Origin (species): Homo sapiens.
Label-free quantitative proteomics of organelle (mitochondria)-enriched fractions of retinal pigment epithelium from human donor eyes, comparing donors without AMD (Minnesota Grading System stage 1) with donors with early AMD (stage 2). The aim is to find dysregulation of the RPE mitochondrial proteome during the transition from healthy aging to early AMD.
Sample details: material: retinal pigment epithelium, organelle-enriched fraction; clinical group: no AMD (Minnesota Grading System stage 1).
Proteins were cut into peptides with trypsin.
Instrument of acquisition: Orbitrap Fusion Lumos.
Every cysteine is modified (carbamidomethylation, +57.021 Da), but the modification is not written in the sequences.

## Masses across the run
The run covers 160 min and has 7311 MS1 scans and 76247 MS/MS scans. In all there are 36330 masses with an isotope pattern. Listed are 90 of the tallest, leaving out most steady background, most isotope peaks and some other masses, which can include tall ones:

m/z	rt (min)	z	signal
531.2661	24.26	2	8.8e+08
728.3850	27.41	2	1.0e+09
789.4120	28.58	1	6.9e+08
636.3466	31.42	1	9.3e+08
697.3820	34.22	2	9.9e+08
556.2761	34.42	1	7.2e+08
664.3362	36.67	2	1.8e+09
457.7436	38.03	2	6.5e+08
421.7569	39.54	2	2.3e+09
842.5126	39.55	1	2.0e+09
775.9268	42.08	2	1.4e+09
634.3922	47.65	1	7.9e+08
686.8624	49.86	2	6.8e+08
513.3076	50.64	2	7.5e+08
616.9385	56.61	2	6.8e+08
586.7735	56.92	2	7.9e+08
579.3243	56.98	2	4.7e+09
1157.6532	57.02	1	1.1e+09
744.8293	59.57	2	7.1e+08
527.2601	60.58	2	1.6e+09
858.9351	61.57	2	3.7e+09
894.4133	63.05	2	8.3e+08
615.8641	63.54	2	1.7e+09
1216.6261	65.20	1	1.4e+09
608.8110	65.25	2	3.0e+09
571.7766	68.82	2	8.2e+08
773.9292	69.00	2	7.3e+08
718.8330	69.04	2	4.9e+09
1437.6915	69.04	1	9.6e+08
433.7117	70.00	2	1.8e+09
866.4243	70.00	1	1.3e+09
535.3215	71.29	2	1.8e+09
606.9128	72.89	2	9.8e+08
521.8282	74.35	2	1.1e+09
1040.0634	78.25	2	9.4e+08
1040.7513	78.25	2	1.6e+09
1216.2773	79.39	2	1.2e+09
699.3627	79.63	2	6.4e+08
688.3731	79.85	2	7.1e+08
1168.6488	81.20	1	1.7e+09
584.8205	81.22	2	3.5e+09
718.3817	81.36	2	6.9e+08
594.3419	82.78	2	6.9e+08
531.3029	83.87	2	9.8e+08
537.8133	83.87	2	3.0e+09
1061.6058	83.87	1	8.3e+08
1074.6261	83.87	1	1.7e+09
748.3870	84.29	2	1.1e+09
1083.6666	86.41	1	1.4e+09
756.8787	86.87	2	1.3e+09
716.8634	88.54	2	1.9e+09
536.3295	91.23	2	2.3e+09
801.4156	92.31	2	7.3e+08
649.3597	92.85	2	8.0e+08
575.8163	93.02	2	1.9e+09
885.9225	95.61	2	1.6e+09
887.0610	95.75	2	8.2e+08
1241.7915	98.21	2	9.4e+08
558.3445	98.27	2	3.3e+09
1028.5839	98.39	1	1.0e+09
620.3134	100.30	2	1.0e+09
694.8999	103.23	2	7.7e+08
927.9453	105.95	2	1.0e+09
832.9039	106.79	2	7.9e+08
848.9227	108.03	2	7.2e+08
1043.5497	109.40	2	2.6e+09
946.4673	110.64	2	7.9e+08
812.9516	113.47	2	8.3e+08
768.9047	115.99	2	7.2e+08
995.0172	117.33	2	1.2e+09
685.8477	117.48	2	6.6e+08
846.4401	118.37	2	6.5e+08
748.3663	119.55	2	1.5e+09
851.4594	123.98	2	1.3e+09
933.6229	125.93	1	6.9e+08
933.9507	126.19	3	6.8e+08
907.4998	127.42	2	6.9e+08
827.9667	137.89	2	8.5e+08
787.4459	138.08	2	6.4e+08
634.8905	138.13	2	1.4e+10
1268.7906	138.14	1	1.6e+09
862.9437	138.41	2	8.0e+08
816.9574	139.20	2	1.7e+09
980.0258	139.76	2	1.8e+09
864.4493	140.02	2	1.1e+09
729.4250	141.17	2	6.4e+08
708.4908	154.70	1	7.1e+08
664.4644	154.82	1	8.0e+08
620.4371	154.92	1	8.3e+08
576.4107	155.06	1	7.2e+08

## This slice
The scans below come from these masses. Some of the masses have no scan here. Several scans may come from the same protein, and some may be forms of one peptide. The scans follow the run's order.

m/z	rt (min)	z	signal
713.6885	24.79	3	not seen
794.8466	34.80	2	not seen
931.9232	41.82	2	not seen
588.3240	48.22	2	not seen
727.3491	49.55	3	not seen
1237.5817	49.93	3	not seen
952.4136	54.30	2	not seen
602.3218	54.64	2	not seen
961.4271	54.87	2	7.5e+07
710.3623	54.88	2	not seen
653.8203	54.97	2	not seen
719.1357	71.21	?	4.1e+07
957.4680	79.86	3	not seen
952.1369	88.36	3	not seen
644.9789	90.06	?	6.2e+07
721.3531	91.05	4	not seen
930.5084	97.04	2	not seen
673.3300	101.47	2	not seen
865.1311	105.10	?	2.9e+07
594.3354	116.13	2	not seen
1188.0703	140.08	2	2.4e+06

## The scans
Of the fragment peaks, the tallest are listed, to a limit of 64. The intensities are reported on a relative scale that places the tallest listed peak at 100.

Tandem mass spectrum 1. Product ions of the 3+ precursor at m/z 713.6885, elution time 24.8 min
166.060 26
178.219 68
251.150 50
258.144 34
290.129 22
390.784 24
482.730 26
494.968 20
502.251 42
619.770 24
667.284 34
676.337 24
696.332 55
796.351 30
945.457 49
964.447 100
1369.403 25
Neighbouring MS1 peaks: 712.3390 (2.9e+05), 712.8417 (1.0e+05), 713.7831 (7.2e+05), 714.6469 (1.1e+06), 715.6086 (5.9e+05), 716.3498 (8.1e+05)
Call: IHIDRGPEEKPAQESNYR (prob. 0.60)
From: Sodium-dependent phosphate transporter 2 (SLC20A2, Q08357), if the peptide is right
Ion assignments:
251.15	b2
482.73	y8++
796.35	y6
964.45	y8

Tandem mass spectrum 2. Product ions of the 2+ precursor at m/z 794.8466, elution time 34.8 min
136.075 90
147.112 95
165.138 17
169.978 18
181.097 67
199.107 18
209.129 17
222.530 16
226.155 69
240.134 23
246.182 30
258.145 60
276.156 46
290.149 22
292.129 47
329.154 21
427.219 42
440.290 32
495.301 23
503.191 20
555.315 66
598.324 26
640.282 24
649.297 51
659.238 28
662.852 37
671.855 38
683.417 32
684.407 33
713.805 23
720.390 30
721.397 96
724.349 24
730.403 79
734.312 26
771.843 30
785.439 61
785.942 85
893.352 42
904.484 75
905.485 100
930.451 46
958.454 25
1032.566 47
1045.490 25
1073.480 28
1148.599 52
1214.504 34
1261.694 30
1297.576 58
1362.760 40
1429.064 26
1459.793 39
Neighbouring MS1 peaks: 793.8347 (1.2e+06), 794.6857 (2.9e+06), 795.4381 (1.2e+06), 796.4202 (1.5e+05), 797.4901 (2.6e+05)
Call: YQS[+27.9949]HDYAFSSVEK (prob. 0.40); alternatively YQSHDYAFS[+27.9949]SVEK (prob. 0.25); alternatively YQSHDYAFSS[+27.9949]VEK (prob. 0.20)
These differ only in where the modification sits.
From: Prenylcysteine oxidase 1 (PCYOX1, Q9UHG3)
Ion assignments for the leading candidate:
136.08	immonium Y
147.11	y1
258.15	y2-H2O
276.16	y2
292.13	b2
640.28	y11-H2O++
649.30	y11++
659.24	b5
893.35	b7
930.45	y8
1045.49	y9
1297.58	y11

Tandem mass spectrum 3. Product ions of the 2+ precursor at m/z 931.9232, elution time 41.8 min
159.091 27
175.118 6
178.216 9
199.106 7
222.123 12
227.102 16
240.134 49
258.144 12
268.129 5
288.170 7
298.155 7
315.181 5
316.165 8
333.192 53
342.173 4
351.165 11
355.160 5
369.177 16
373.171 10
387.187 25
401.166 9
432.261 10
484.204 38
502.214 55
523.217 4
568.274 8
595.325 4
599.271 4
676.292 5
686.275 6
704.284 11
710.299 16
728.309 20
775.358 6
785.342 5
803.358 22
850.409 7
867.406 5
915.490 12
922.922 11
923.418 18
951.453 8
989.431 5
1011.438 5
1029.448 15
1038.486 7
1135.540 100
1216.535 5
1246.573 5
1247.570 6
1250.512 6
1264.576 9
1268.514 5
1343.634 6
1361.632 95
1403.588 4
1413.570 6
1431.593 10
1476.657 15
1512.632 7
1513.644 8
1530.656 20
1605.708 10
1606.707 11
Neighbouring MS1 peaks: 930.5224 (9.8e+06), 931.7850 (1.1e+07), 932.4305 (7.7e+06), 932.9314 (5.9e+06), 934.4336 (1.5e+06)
Call: EKEDPEPSTD[-18.0106]GTYVWK (prob. 0.60); alternatively EKEDPEPSTDGT[-18.0106]YVWK (prob. 0.25)
These differ only in where the modification sits.
From: Prenylcysteine oxidase 1 (PCYOX1, Q9UHG3)
Ion assignments for the leading candidate:
159.09	immonium W
199.11	internal PE-CO
227.10	internal PE
240.13	b2-H2O
258.14	b2
315.18	y2-H2O
316.17	y2-NH3
333.19	y2
355.16	internal KED-H2O
369.18	b3-H2O
373.17	internal KED
387.19	b3
432.26	y3
484.20	b4-H2O
502.21	b4
568.27	y10++
595.33	y4
599.27	b5
710.30	b6-H2O
728.31	b6
803.36	y14++
850.41	y7
867.41	y15++
922.92	parent-H2O++
923.42	parent-NH3++
951.45	y8
1038.49	y9
1135.54	y10
1246.57	y11-H2O
1247.57	y11-NH3
1250.51	b12-H2O
1264.58	y11
1268.51	b12
1343.63	y12-H2O
1361.63	y12
1403.59	a13
1413.57	b13-H2O
1431.59	b13
1476.66	y13
1512.63	b14-H2O
1513.64	b14-NH3
1530.66	b14
1605.71	y14
1606.71	y14 iso1

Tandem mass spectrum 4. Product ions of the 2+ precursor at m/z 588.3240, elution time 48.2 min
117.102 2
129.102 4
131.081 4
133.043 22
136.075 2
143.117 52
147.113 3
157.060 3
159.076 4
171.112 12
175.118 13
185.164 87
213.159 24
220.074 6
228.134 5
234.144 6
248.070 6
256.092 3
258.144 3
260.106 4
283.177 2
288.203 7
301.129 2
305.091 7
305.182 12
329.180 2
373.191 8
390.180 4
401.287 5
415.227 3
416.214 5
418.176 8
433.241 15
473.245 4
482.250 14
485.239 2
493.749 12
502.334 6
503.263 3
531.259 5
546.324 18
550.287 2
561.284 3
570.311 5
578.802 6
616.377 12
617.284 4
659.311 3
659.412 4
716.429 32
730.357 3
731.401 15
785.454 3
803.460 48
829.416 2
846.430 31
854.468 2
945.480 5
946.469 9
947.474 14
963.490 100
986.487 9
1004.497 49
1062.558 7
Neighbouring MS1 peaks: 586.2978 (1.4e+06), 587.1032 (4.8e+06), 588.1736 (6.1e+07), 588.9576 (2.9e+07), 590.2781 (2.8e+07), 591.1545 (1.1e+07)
Call: LVCSGLLQASK (prob. 0.99)
From: Prenylcysteine oxidase 1 (PCYOX1, Q9UHG3)
Ion assignments:
129.10	y1-H2O
131.08	internal AS-CO
133.04	immonium C(cam)
147.11	y1
159.08	internal AS
185.16	a2
213.16	b2
220.07	internal CS-CO
234.14	y2
248.07	internal CS
258.14	internal SGL
260.11	internal VC
305.09	internal CSG
305.18	y3
373.19	b3
415.23	y4-H2O
416.21	y4-NH3
418.18	internal CSGL
433.24	y4
473.25	y9-H2O++
482.25	y9++
546.32	y5
659.41	y6
716.43	y7
785.45	y8-H2O
803.46	y8
945.48	y9-H2O
946.47	y9-NH3
963.49	y9
1062.56	y10
Likely co-fragmented peptide: GLGTDDNTLIR (2+, m/z 587.80): b2 171.11, y1 175.12, b3 228.13, y2 288.20, b4 329.18, y3 401.29, y4 502.33, y5 616.38, y6 731.40, y7 846.43, y8 947.47, y9 1004.50

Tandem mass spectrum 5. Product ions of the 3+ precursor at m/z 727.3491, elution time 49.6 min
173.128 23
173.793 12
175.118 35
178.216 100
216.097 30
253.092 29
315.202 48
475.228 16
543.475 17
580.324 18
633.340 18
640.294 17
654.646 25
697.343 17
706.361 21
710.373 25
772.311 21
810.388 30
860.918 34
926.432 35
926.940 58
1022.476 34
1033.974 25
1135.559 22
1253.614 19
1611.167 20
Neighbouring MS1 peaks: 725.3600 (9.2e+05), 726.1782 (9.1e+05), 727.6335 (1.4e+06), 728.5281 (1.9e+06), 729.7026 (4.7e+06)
Call: ISQMTNLQELHLCHCPAK (prob. 0.99)
From: Volume-regulated anion channel subunit LRRC8D (LRRC8D, Q7L1W4)
Ion assignments:
173.13	a2
315.20	y3
475.23	y4
772.31	y6
810.39	y13++
860.92	y14++
926.43	y15++
926.94	y15++ iso1
1022.48	y8
1033.97	y17++
1135.56	y9

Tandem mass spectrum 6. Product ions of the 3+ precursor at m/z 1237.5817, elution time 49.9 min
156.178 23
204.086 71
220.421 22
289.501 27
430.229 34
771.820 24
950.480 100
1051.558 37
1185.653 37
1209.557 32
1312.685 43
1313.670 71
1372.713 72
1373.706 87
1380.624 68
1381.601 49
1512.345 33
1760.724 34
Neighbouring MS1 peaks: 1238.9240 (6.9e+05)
Call: not identified

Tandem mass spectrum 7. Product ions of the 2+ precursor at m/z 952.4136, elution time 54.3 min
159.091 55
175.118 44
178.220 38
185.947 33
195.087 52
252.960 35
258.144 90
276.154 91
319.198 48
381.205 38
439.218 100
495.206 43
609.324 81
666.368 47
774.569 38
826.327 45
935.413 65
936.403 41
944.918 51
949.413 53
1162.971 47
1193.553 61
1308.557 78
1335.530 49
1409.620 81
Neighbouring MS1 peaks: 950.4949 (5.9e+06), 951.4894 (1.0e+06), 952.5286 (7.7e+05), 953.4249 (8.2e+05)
Call: WNGHTDMID[-18.0106]QDGLYEK (prob. 0.20); alternatively WNGHTDMIDQD[-18.0106]GLYEK (prob. 0.20)
These differ only in where the modification sits.
From: Prenylcysteine oxidase 1 (PCYOX1, Q9UHG3), if the peptide is right
Ion assignments for the leading candidate:
159.09	immonium W
195.09	internal GH
258.14	y2-H2O
276.15	y2
439.22	y3
495.21	b4
609.32	y5
949.41	y8
1193.55	y10
1308.56	y11
1335.53	b12-NH3
1409.62	y12

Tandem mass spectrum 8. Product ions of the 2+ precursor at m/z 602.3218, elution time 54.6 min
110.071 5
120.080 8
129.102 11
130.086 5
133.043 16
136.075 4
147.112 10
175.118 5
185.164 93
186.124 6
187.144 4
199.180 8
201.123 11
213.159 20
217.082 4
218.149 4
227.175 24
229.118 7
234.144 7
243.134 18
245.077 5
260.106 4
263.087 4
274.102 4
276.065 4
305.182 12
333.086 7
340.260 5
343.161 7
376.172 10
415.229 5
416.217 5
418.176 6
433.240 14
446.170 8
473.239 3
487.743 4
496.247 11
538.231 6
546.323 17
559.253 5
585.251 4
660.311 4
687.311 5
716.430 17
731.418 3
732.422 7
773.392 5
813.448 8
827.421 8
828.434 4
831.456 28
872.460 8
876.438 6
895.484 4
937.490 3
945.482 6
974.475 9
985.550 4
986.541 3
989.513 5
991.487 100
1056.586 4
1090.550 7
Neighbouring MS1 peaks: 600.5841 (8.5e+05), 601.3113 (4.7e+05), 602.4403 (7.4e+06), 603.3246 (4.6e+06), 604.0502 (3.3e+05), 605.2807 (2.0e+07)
Relative to scan 4, this peptide measures about 28.00 Da heavier. The peaks in common include that scan's b2, y1, y2, y3, y4, y5 and y7. Shifted by that mass, divided by the ion's charge: scan 4's y8 to 831.46, y9 to 991.49, y9++ to 496.25, y10 to 1090.55.
Call: LVCS[+27.9949]GLLQASK (prob. 0.90)
From: Prenylcysteine oxidase 1 (PCYOX1, Q9UHG3)
Ion assignments:
129.10	y1-H2O
130.09	y1-NH3
133.04	immonium C(cam)
147.11	y1
185.16	a2
199.18	internal LL-CO
213.16	b2
227.18	internal LL
234.14	y2
260.11	internal VC
276.07	internal CS[+27.9949]
305.18	y3
333.09	internal CS[+27.9949]G
415.23	y4-H2O
416.22	y4-NH3
433.24	y4
446.17	internal CS[+27.9949]GL
496.25	y9++
546.32	y5
716.43	y7
813.45	y8-H2O
831.46	y8
991.49	y9
1090.55	y10

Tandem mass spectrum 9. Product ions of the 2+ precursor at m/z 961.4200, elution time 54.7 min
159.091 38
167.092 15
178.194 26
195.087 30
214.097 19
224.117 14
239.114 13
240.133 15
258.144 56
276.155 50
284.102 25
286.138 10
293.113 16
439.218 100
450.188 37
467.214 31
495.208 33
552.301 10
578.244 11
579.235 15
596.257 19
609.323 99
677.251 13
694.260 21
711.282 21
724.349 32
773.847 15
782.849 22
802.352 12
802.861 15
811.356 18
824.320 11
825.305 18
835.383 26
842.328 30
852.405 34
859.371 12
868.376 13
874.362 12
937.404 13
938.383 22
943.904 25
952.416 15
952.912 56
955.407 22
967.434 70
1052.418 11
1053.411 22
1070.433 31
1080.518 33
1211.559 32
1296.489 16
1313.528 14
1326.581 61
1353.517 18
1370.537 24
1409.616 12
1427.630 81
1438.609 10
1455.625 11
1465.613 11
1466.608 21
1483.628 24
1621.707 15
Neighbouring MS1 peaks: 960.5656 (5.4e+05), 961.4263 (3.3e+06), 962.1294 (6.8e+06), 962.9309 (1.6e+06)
Call: WNGHTDMIDQDGLYEK (prob. 0.99)
From: Prenylcysteine oxidase 1 (PCYOX1, Q9UHG3)
Ion assignments:
159.09	immonium W
167.09	internal GH-CO
195.09	internal GH
239.11	internal HT
258.14	y2-H2O
276.16	y2
284.10	b2-NH3
286.14	internal DGL
293.11	internal YE
439.22	y3
467.21	a4
495.21	b4
552.30	y4
578.24	b5-H2O
579.24	b5-NH3
596.26	b5
609.32	y5
694.26	b6-NH3
711.28	b6
724.35	y6
773.85	y13-H2O++
782.85	y13++
802.35	y14-H2O++
811.36	y14++
824.32	b7-H2O
835.38	y7-NH3
842.33	b7
852.41	y7
859.37	y15-H2O++
868.38	y15++
937.40	b8-H2O
938.38	b8-NH3
952.42	parent-H2O++
952.91	parent-NH3++
955.41	b8
967.43	y8
1052.42	b9-H2O
1053.41	b9-NH3
1070.43	b9
1080.52	y9
1211.56	y10
1296.49	b11-NH3
1313.53	b11
1326.58	y11
1353.52	b12-NH3
1370.54	b12
1409.62	y12-H2O
1427.63	y12
1455.63	a13
1465.61	b13-H2O
1466.61	b13-NH3
1483.63	b13
1621.71	y14

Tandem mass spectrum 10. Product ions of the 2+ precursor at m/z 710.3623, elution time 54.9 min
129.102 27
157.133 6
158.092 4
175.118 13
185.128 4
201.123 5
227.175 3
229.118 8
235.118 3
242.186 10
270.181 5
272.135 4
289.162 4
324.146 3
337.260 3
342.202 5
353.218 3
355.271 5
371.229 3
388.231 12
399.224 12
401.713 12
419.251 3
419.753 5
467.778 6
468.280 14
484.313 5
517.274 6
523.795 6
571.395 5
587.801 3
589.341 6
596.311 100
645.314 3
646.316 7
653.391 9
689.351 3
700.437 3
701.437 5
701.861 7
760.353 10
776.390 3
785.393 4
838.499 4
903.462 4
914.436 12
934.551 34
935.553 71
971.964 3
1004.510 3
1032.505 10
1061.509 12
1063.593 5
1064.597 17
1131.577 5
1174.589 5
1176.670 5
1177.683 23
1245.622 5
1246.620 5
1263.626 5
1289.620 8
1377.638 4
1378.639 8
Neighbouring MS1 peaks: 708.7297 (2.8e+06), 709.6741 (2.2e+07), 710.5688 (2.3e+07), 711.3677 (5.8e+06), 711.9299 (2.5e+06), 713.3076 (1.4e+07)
Call: IDLFEREEVGGR (prob. 0.99)
From: Prenylcysteine oxidase 1 (PCYOX1, Q9UHG3)
Ion assignments:
158.09	y1-NH3
175.12	y1
201.12	a2
229.12	b2
272.14	y3-NH3
289.16	y3
342.20	b3
388.23	y4
401.71	y7++
517.27	y5
587.80	y10-NH3++
596.31	y10++
645.31	y11-NH3++
646.32	y6
701.86	parent-NH3++
785.39	y7-NH3
903.46	b7
914.44	y8-NH3
1004.51	a8
1032.51	b8
1061.51	y9-NH3
1131.58	b9
1174.59	y10-NH3
1245.62	b11
1246.62	b11 iso1
1289.62	y11-NH3
Likely co-fragmented peptide: LKLEPHEGLLLR (2+, m/z 709.43): b2 242.19, b3 355.27, b4 484.31, y5 571.40, y6 700.44, y8 934.55, y9 1063.59, y10 1176.67

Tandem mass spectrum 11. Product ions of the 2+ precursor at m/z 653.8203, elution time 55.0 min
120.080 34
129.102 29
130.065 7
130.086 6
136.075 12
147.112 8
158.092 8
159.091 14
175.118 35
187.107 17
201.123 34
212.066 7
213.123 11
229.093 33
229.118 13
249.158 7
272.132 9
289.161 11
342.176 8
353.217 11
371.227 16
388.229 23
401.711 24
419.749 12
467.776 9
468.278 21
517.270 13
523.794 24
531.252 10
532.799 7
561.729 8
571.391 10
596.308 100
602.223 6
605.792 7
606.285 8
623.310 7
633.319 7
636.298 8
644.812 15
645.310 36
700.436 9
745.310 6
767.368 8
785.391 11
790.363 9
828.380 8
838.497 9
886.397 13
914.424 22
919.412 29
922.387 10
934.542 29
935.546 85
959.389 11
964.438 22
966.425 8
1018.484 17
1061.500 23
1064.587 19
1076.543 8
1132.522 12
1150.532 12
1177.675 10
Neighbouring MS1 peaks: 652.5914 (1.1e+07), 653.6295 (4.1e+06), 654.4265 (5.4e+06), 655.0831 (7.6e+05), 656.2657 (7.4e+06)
Compared with scan 10, the neutral mass is about 113.08 Da lighter. The peaks in common include scan 10's y1, y3, y4, y5, y7++ and y10++. Shifted by that mass: scan 10's b3 to 229.12 (b2 here), b7 to 790.36 (b6 here), b8 to 919.41 (b7 here), b9 to 1018.48 (b8 here), b11 to 1132.52 (b10 here).
Call: DLFEREEVGGR (prob. 0.99)
From: Prenylcysteine oxidase 1 (PCYOX1, Q9UHG3)
Ion assignments:
120.08	immonium F
158.09	y1-NH3
175.12	y1
201.12	a2
229.12	b2
272.13	y3-NH3
289.16	y3
388.23	y4
401.71	y7++
517.27	y5
531.25	y9-NH3++
596.31	y10++
644.81	parent-H2O++
645.31	parent-NH3++
785.39	y7-NH3
790.36	b6
914.42	y8-NH3
919.41	b7
1018.48	b8
1061.50	y9-NH3
1132.52	b10

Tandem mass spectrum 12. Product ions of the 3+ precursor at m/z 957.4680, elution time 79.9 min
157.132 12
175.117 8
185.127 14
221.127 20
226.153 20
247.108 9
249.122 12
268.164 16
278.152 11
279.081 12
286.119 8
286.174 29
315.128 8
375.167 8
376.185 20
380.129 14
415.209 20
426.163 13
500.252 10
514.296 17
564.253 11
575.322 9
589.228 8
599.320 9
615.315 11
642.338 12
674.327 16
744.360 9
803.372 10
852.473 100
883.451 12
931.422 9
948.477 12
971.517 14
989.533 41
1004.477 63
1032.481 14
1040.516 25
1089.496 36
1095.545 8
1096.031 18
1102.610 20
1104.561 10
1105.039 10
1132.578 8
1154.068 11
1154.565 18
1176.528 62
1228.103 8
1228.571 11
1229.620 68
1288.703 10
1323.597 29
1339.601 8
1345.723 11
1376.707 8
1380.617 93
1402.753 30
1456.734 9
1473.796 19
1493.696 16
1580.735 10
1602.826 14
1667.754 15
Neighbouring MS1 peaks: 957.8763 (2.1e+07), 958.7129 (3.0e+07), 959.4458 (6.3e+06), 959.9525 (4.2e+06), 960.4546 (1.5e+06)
Call: LATMM[+15.9949]VQGQEYEAGGSVIHPLNLHMK (prob. 0.70); alternatively LATM[+15.9949]MVQGQEYEAGGSVIHPLNLHMK (prob. 0.25)
These differ only in where the modification sits.
From: Prenylcysteine oxidase 1 (PCYOX1, Q9UHG3)
Ion assignments for the leading candidate:
157.13	a2
185.13	b2
268.16	b3-H2O
278.15	y2
286.17	b3
315.13	internal GQE
375.17	internal M[+15.9949]VQ
380.13	internal TMM[+15.9949]
415.21	y3
500.25	b5-CH4SO
564.25	b5
575.32	internal PLNLH
599.32	b6-CH4SO
642.34	y5
852.47	y7
883.45	y16++
989.53	y8
1040.52	y19++
1095.55	y20-H2O++
1096.03	y20-NH3++
1102.61	y9
1104.56	y20++
1154.07	y21++
1154.57	y21++ iso1
1228.57	b23++
1288.70	y11
1345.72	y12
1402.75	y13
1473.80	y14
1602.83	y15
Likely co-fragmented peptide: TFSSLGFSGTQECPELR (2+, m/z 958.44): y1 175.12, b2 249.12, y4 514.30, y5 674.33, y6 803.37, y7 931.42, y9 1089.50, y10 1176.53, y11 1323.60, y12 1380.62, y13 1493.70, y14 1580.74, y15 1667.75

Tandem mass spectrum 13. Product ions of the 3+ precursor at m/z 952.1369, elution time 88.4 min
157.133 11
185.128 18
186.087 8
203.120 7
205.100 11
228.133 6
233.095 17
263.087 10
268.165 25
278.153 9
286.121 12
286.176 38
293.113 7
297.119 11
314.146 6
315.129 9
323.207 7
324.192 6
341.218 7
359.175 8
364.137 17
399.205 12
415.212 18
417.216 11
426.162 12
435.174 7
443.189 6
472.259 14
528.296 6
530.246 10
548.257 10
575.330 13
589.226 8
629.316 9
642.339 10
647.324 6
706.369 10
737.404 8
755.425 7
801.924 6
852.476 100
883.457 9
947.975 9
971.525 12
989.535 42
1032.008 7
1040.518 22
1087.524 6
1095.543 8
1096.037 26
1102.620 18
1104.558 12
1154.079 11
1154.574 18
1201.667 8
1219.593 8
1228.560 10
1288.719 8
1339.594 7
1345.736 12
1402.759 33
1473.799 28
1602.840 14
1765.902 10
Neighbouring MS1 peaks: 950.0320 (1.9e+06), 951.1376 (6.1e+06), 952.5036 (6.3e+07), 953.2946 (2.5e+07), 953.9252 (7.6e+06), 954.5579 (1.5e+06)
Call: LATMMVQGQEYEAGGSVIHPLNLHMK (prob. 0.99)
From: Prenylcysteine oxidase 1 (PCYOX1, Q9UHG3)
Ion assignments:
157.13	a2
185.13	b2
186.09	internal QG
205.10	internal TM-CO
228.13	internal VQ
233.10	internal TM
263.09	internal MM
268.17	b3-H2O
278.15	y2
286.18	b3
293.11	internal EY
297.12	internal GQE-H2O
314.15	internal QGQ
315.13	internal GQE
341.22	internal LNL
359.18	internal MVQ
364.14	internal TMM
399.21	b4-H2O
415.21	y3
417.22	b4
435.17	internal ATMM
443.19	internal QGQE
528.30	y4
530.25	b5-H2O
548.26	b5
575.33	internal PLNLH
629.32	b6-H2O
642.34	y5
647.32	b6
706.37	internal PLNLHM
737.40	y14++
755.43	y6
801.92	y15++
852.48	y7
883.46	y16++
947.98	y17++
989.54	y8
1032.01	y19-NH3++
1040.52	y19++
1095.54	y20-H2O++
1096.04	y20-NH3++
1102.62	y9
1154.08	y21++
1154.57	y21++ iso1
1219.59	y22++
1288.72	y11
1345.74	y12
1402.76	y13
1473.80	y14
1602.84	y15
1765.90	y16

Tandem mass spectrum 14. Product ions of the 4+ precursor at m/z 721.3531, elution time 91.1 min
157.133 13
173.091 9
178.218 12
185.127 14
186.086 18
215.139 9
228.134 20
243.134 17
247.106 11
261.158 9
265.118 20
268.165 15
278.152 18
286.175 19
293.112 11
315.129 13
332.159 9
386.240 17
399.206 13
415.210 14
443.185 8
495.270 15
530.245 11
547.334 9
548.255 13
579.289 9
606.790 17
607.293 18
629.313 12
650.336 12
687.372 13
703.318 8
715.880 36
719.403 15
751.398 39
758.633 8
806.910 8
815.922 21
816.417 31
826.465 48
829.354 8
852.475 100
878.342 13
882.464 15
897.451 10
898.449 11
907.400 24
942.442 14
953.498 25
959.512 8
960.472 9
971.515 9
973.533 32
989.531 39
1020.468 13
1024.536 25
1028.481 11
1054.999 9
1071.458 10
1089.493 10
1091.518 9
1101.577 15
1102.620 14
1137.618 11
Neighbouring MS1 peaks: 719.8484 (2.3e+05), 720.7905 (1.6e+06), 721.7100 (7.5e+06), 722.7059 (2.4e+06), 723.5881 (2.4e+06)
Relative to scan 13, this peptide measures about 27.99 Da heavier. Shared peaks include that scan's b2, b3, b5, y2, y3, y7, y8 and y9. Moved by the same mass, divided by the ion's charge: that scan's y14++ to 751.40, y15++ to 815.92, y16++ to 897.45.
Call: LATMMVQGQEYEAGGS[+27.9949]VIHPLNLHMK (prob. 0.85)
From: Prenylcysteine oxidase 1 (PCYOX1, Q9UHG3)
Ion assignments:
157.13	a2
173.09	internal AT
185.13	b2
186.09	internal QG
228.13	internal VQ
265.12	internal EY-CO
268.17	b3-H2O
278.15	y2
286.18	b3
293.11	internal EY
315.13	internal GQE
399.21	b4-H2O
415.21	y3
443.19	internal QGQE
495.27	y8++
530.25	b5-H2O
548.26	b5
629.31	b6-H2O
687.37	y12++
715.88	y13++
751.40	y14++
806.91	y15-H2O++
815.92	y15++
816.42	y15++ iso1
852.48	y7
897.45	y16++
942.44	b9-H2O
960.47	b9
989.53	y8
1089.49	b10
1102.62	y9

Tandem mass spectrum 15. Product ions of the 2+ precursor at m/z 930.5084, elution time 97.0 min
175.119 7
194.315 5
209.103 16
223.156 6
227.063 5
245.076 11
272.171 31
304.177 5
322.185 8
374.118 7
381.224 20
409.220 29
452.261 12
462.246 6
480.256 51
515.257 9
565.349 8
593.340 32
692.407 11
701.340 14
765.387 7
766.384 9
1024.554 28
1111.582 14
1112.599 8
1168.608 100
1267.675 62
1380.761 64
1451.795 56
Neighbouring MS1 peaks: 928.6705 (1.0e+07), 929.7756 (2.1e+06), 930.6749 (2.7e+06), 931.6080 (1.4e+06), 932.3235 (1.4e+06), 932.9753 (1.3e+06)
Call: ASLHALVGSPIIWGGEPR (prob. 0.99)
From: Acyl-coenzyme A thioesterase 1 (ACOT1, Q86TX2) (or a close relative)
Ion assignments:
175.12	y1
209.10	internal HA
272.17	y2
322.19	internal LHA
381.22	a4
409.22	b4
452.26	a5
462.25	b5-H2O
480.26	b5
515.26	y5
565.35	a6
593.34	b6
692.41	b7
701.34	y6
1024.55	y9
1111.58	y10
1168.61	y11
1267.68	y12
1380.76	y13
1451.80	y14

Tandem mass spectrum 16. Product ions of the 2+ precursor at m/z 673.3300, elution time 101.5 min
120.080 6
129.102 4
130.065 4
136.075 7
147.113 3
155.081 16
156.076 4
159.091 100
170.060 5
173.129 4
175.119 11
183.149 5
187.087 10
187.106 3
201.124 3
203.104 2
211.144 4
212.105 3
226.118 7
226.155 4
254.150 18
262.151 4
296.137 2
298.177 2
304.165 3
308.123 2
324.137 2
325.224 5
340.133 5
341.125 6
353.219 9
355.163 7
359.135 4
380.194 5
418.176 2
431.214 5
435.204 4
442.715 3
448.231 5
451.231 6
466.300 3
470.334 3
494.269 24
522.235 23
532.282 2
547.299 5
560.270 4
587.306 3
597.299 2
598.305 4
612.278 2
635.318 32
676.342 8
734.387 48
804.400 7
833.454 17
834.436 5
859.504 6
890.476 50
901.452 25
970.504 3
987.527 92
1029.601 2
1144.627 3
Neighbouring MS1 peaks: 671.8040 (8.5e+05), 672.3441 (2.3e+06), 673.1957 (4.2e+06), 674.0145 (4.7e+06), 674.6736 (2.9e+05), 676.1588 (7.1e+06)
Call: GDWPGVVLSMER (prob. 0.99)
From: Prolyl 3-hydroxylase 1 (P3H1, Q32P28)
Ion assignments:
155.08	internal PG
159.09	immonium W
173.13	internal LS-CO
175.12	y1
201.12	internal LS
254.15	internal PGV
304.17	y2
341.13	b3-H2O
353.22	internal PGVV
359.14	b3
418.18	y3-NH3
435.20	y3
466.30	internal PGVVL
494.27	y9++
522.24	y4
587.31	y10++
612.28	b6
635.32	y5
734.39	y6
833.45	y7
890.48	y8
970.50	y9-NH3
987.53	y9

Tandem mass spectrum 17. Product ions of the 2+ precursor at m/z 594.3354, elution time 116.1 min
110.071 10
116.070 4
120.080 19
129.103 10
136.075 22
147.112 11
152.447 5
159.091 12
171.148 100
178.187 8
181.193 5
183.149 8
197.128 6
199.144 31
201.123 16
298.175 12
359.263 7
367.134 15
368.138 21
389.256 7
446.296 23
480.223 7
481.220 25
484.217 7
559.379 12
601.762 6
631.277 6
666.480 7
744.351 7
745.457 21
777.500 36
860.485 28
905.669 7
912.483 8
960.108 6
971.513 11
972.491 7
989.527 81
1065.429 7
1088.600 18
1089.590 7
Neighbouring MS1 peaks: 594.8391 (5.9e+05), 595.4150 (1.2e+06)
Call: VVEDWLSLVK (prob. 0.99)
From: Protein tyrosine phosphatase type IVA 3 (PTP4A3, O75365)
Ion assignments:
129.10	y1-H2O
147.11	y1
159.09	immonium W
171.15	a2
199.14	b2
201.12	internal LS
359.26	y3
446.30	y4
559.38	y5
745.46	y6
860.49	y7
971.51	y8-H2O
989.53	y8
1088.60	y9

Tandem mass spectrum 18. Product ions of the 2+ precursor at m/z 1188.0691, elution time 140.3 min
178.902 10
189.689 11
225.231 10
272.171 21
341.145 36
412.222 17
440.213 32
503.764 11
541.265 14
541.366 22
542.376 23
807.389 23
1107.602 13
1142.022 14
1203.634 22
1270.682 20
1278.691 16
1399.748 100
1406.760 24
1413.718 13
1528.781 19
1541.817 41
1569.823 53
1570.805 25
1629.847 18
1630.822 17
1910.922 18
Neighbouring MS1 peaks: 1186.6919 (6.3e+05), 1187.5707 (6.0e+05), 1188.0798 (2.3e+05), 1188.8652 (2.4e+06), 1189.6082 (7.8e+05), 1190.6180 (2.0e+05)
Call: MDEQELTEPVWCPYLLVPR (prob. 0.90)
From: WD repeat-containing protein 11 (WDR11, Q9BZH6)
Ion assignments:
272.17	y2
1203.63	y9
1399.75	y11
1528.78	y12
1629.85	y13

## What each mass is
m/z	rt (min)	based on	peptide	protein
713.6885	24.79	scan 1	IHIDRGPEEKPAQESNYR (uncertain)	SLC20A2, if the peptide is right
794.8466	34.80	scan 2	YQS[+27.9949]HDYAFSSVEK (site uncertain)	PCYOX1
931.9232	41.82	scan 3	EKEDPEPSTD[-18.0106]GTYVWK (site uncertain)	PCYOX1
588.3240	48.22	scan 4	LVCSGLLQASK	PCYOX1
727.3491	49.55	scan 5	ISQMTNLQELHLCHCPAK	LRRC8D
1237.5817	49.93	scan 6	unknown	-
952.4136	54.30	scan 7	WNGHTDMID[-18.0106]QDGLYEK (only a guess)	PCYOX1, if the peptide is right
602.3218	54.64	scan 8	LVCS[+27.9949]GLLQASK	PCYOX1
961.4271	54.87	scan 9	WNGHTDMIDQDGLYEK	PCYOX1
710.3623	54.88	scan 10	IDLFEREEVGGR	PCYOX1
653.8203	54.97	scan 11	DLFEREEVGGR	PCYOX1
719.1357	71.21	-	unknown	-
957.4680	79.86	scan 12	LATMM[+15.9949]VQGQEYEAGGSVIHPLNLHMK (site uncertain)	PCYOX1
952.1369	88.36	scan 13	LATMMVQGQEYEAGGSVIHPLNLHMK	PCYOX1
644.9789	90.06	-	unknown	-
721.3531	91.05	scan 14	LATMMVQGQEYEAGGS[+27.9949]VIHPLNLHMK	PCYOX1
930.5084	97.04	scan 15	ASLHALVGSPIIWGGEPR	ACOT1 (or a close relative)
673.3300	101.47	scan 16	GDWPGVVLSMER	P3H1
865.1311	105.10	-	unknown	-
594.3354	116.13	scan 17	VVEDWLSLVK	PTP4A3
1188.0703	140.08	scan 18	MDEQELTEPVWCPYLLVPR	WDR11

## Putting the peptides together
- Scans 2, 3, 4, 8, 9, 10, 11, 12, 13 and 14: 7 peptides of Prenylcysteine oxidase 1 (PCYOX1, Q9UHG3). These scans cover residues 63-100, 169-181, 256-266, 391-406 and 485-500 of its 505 residues. Scan 7 may belong here too.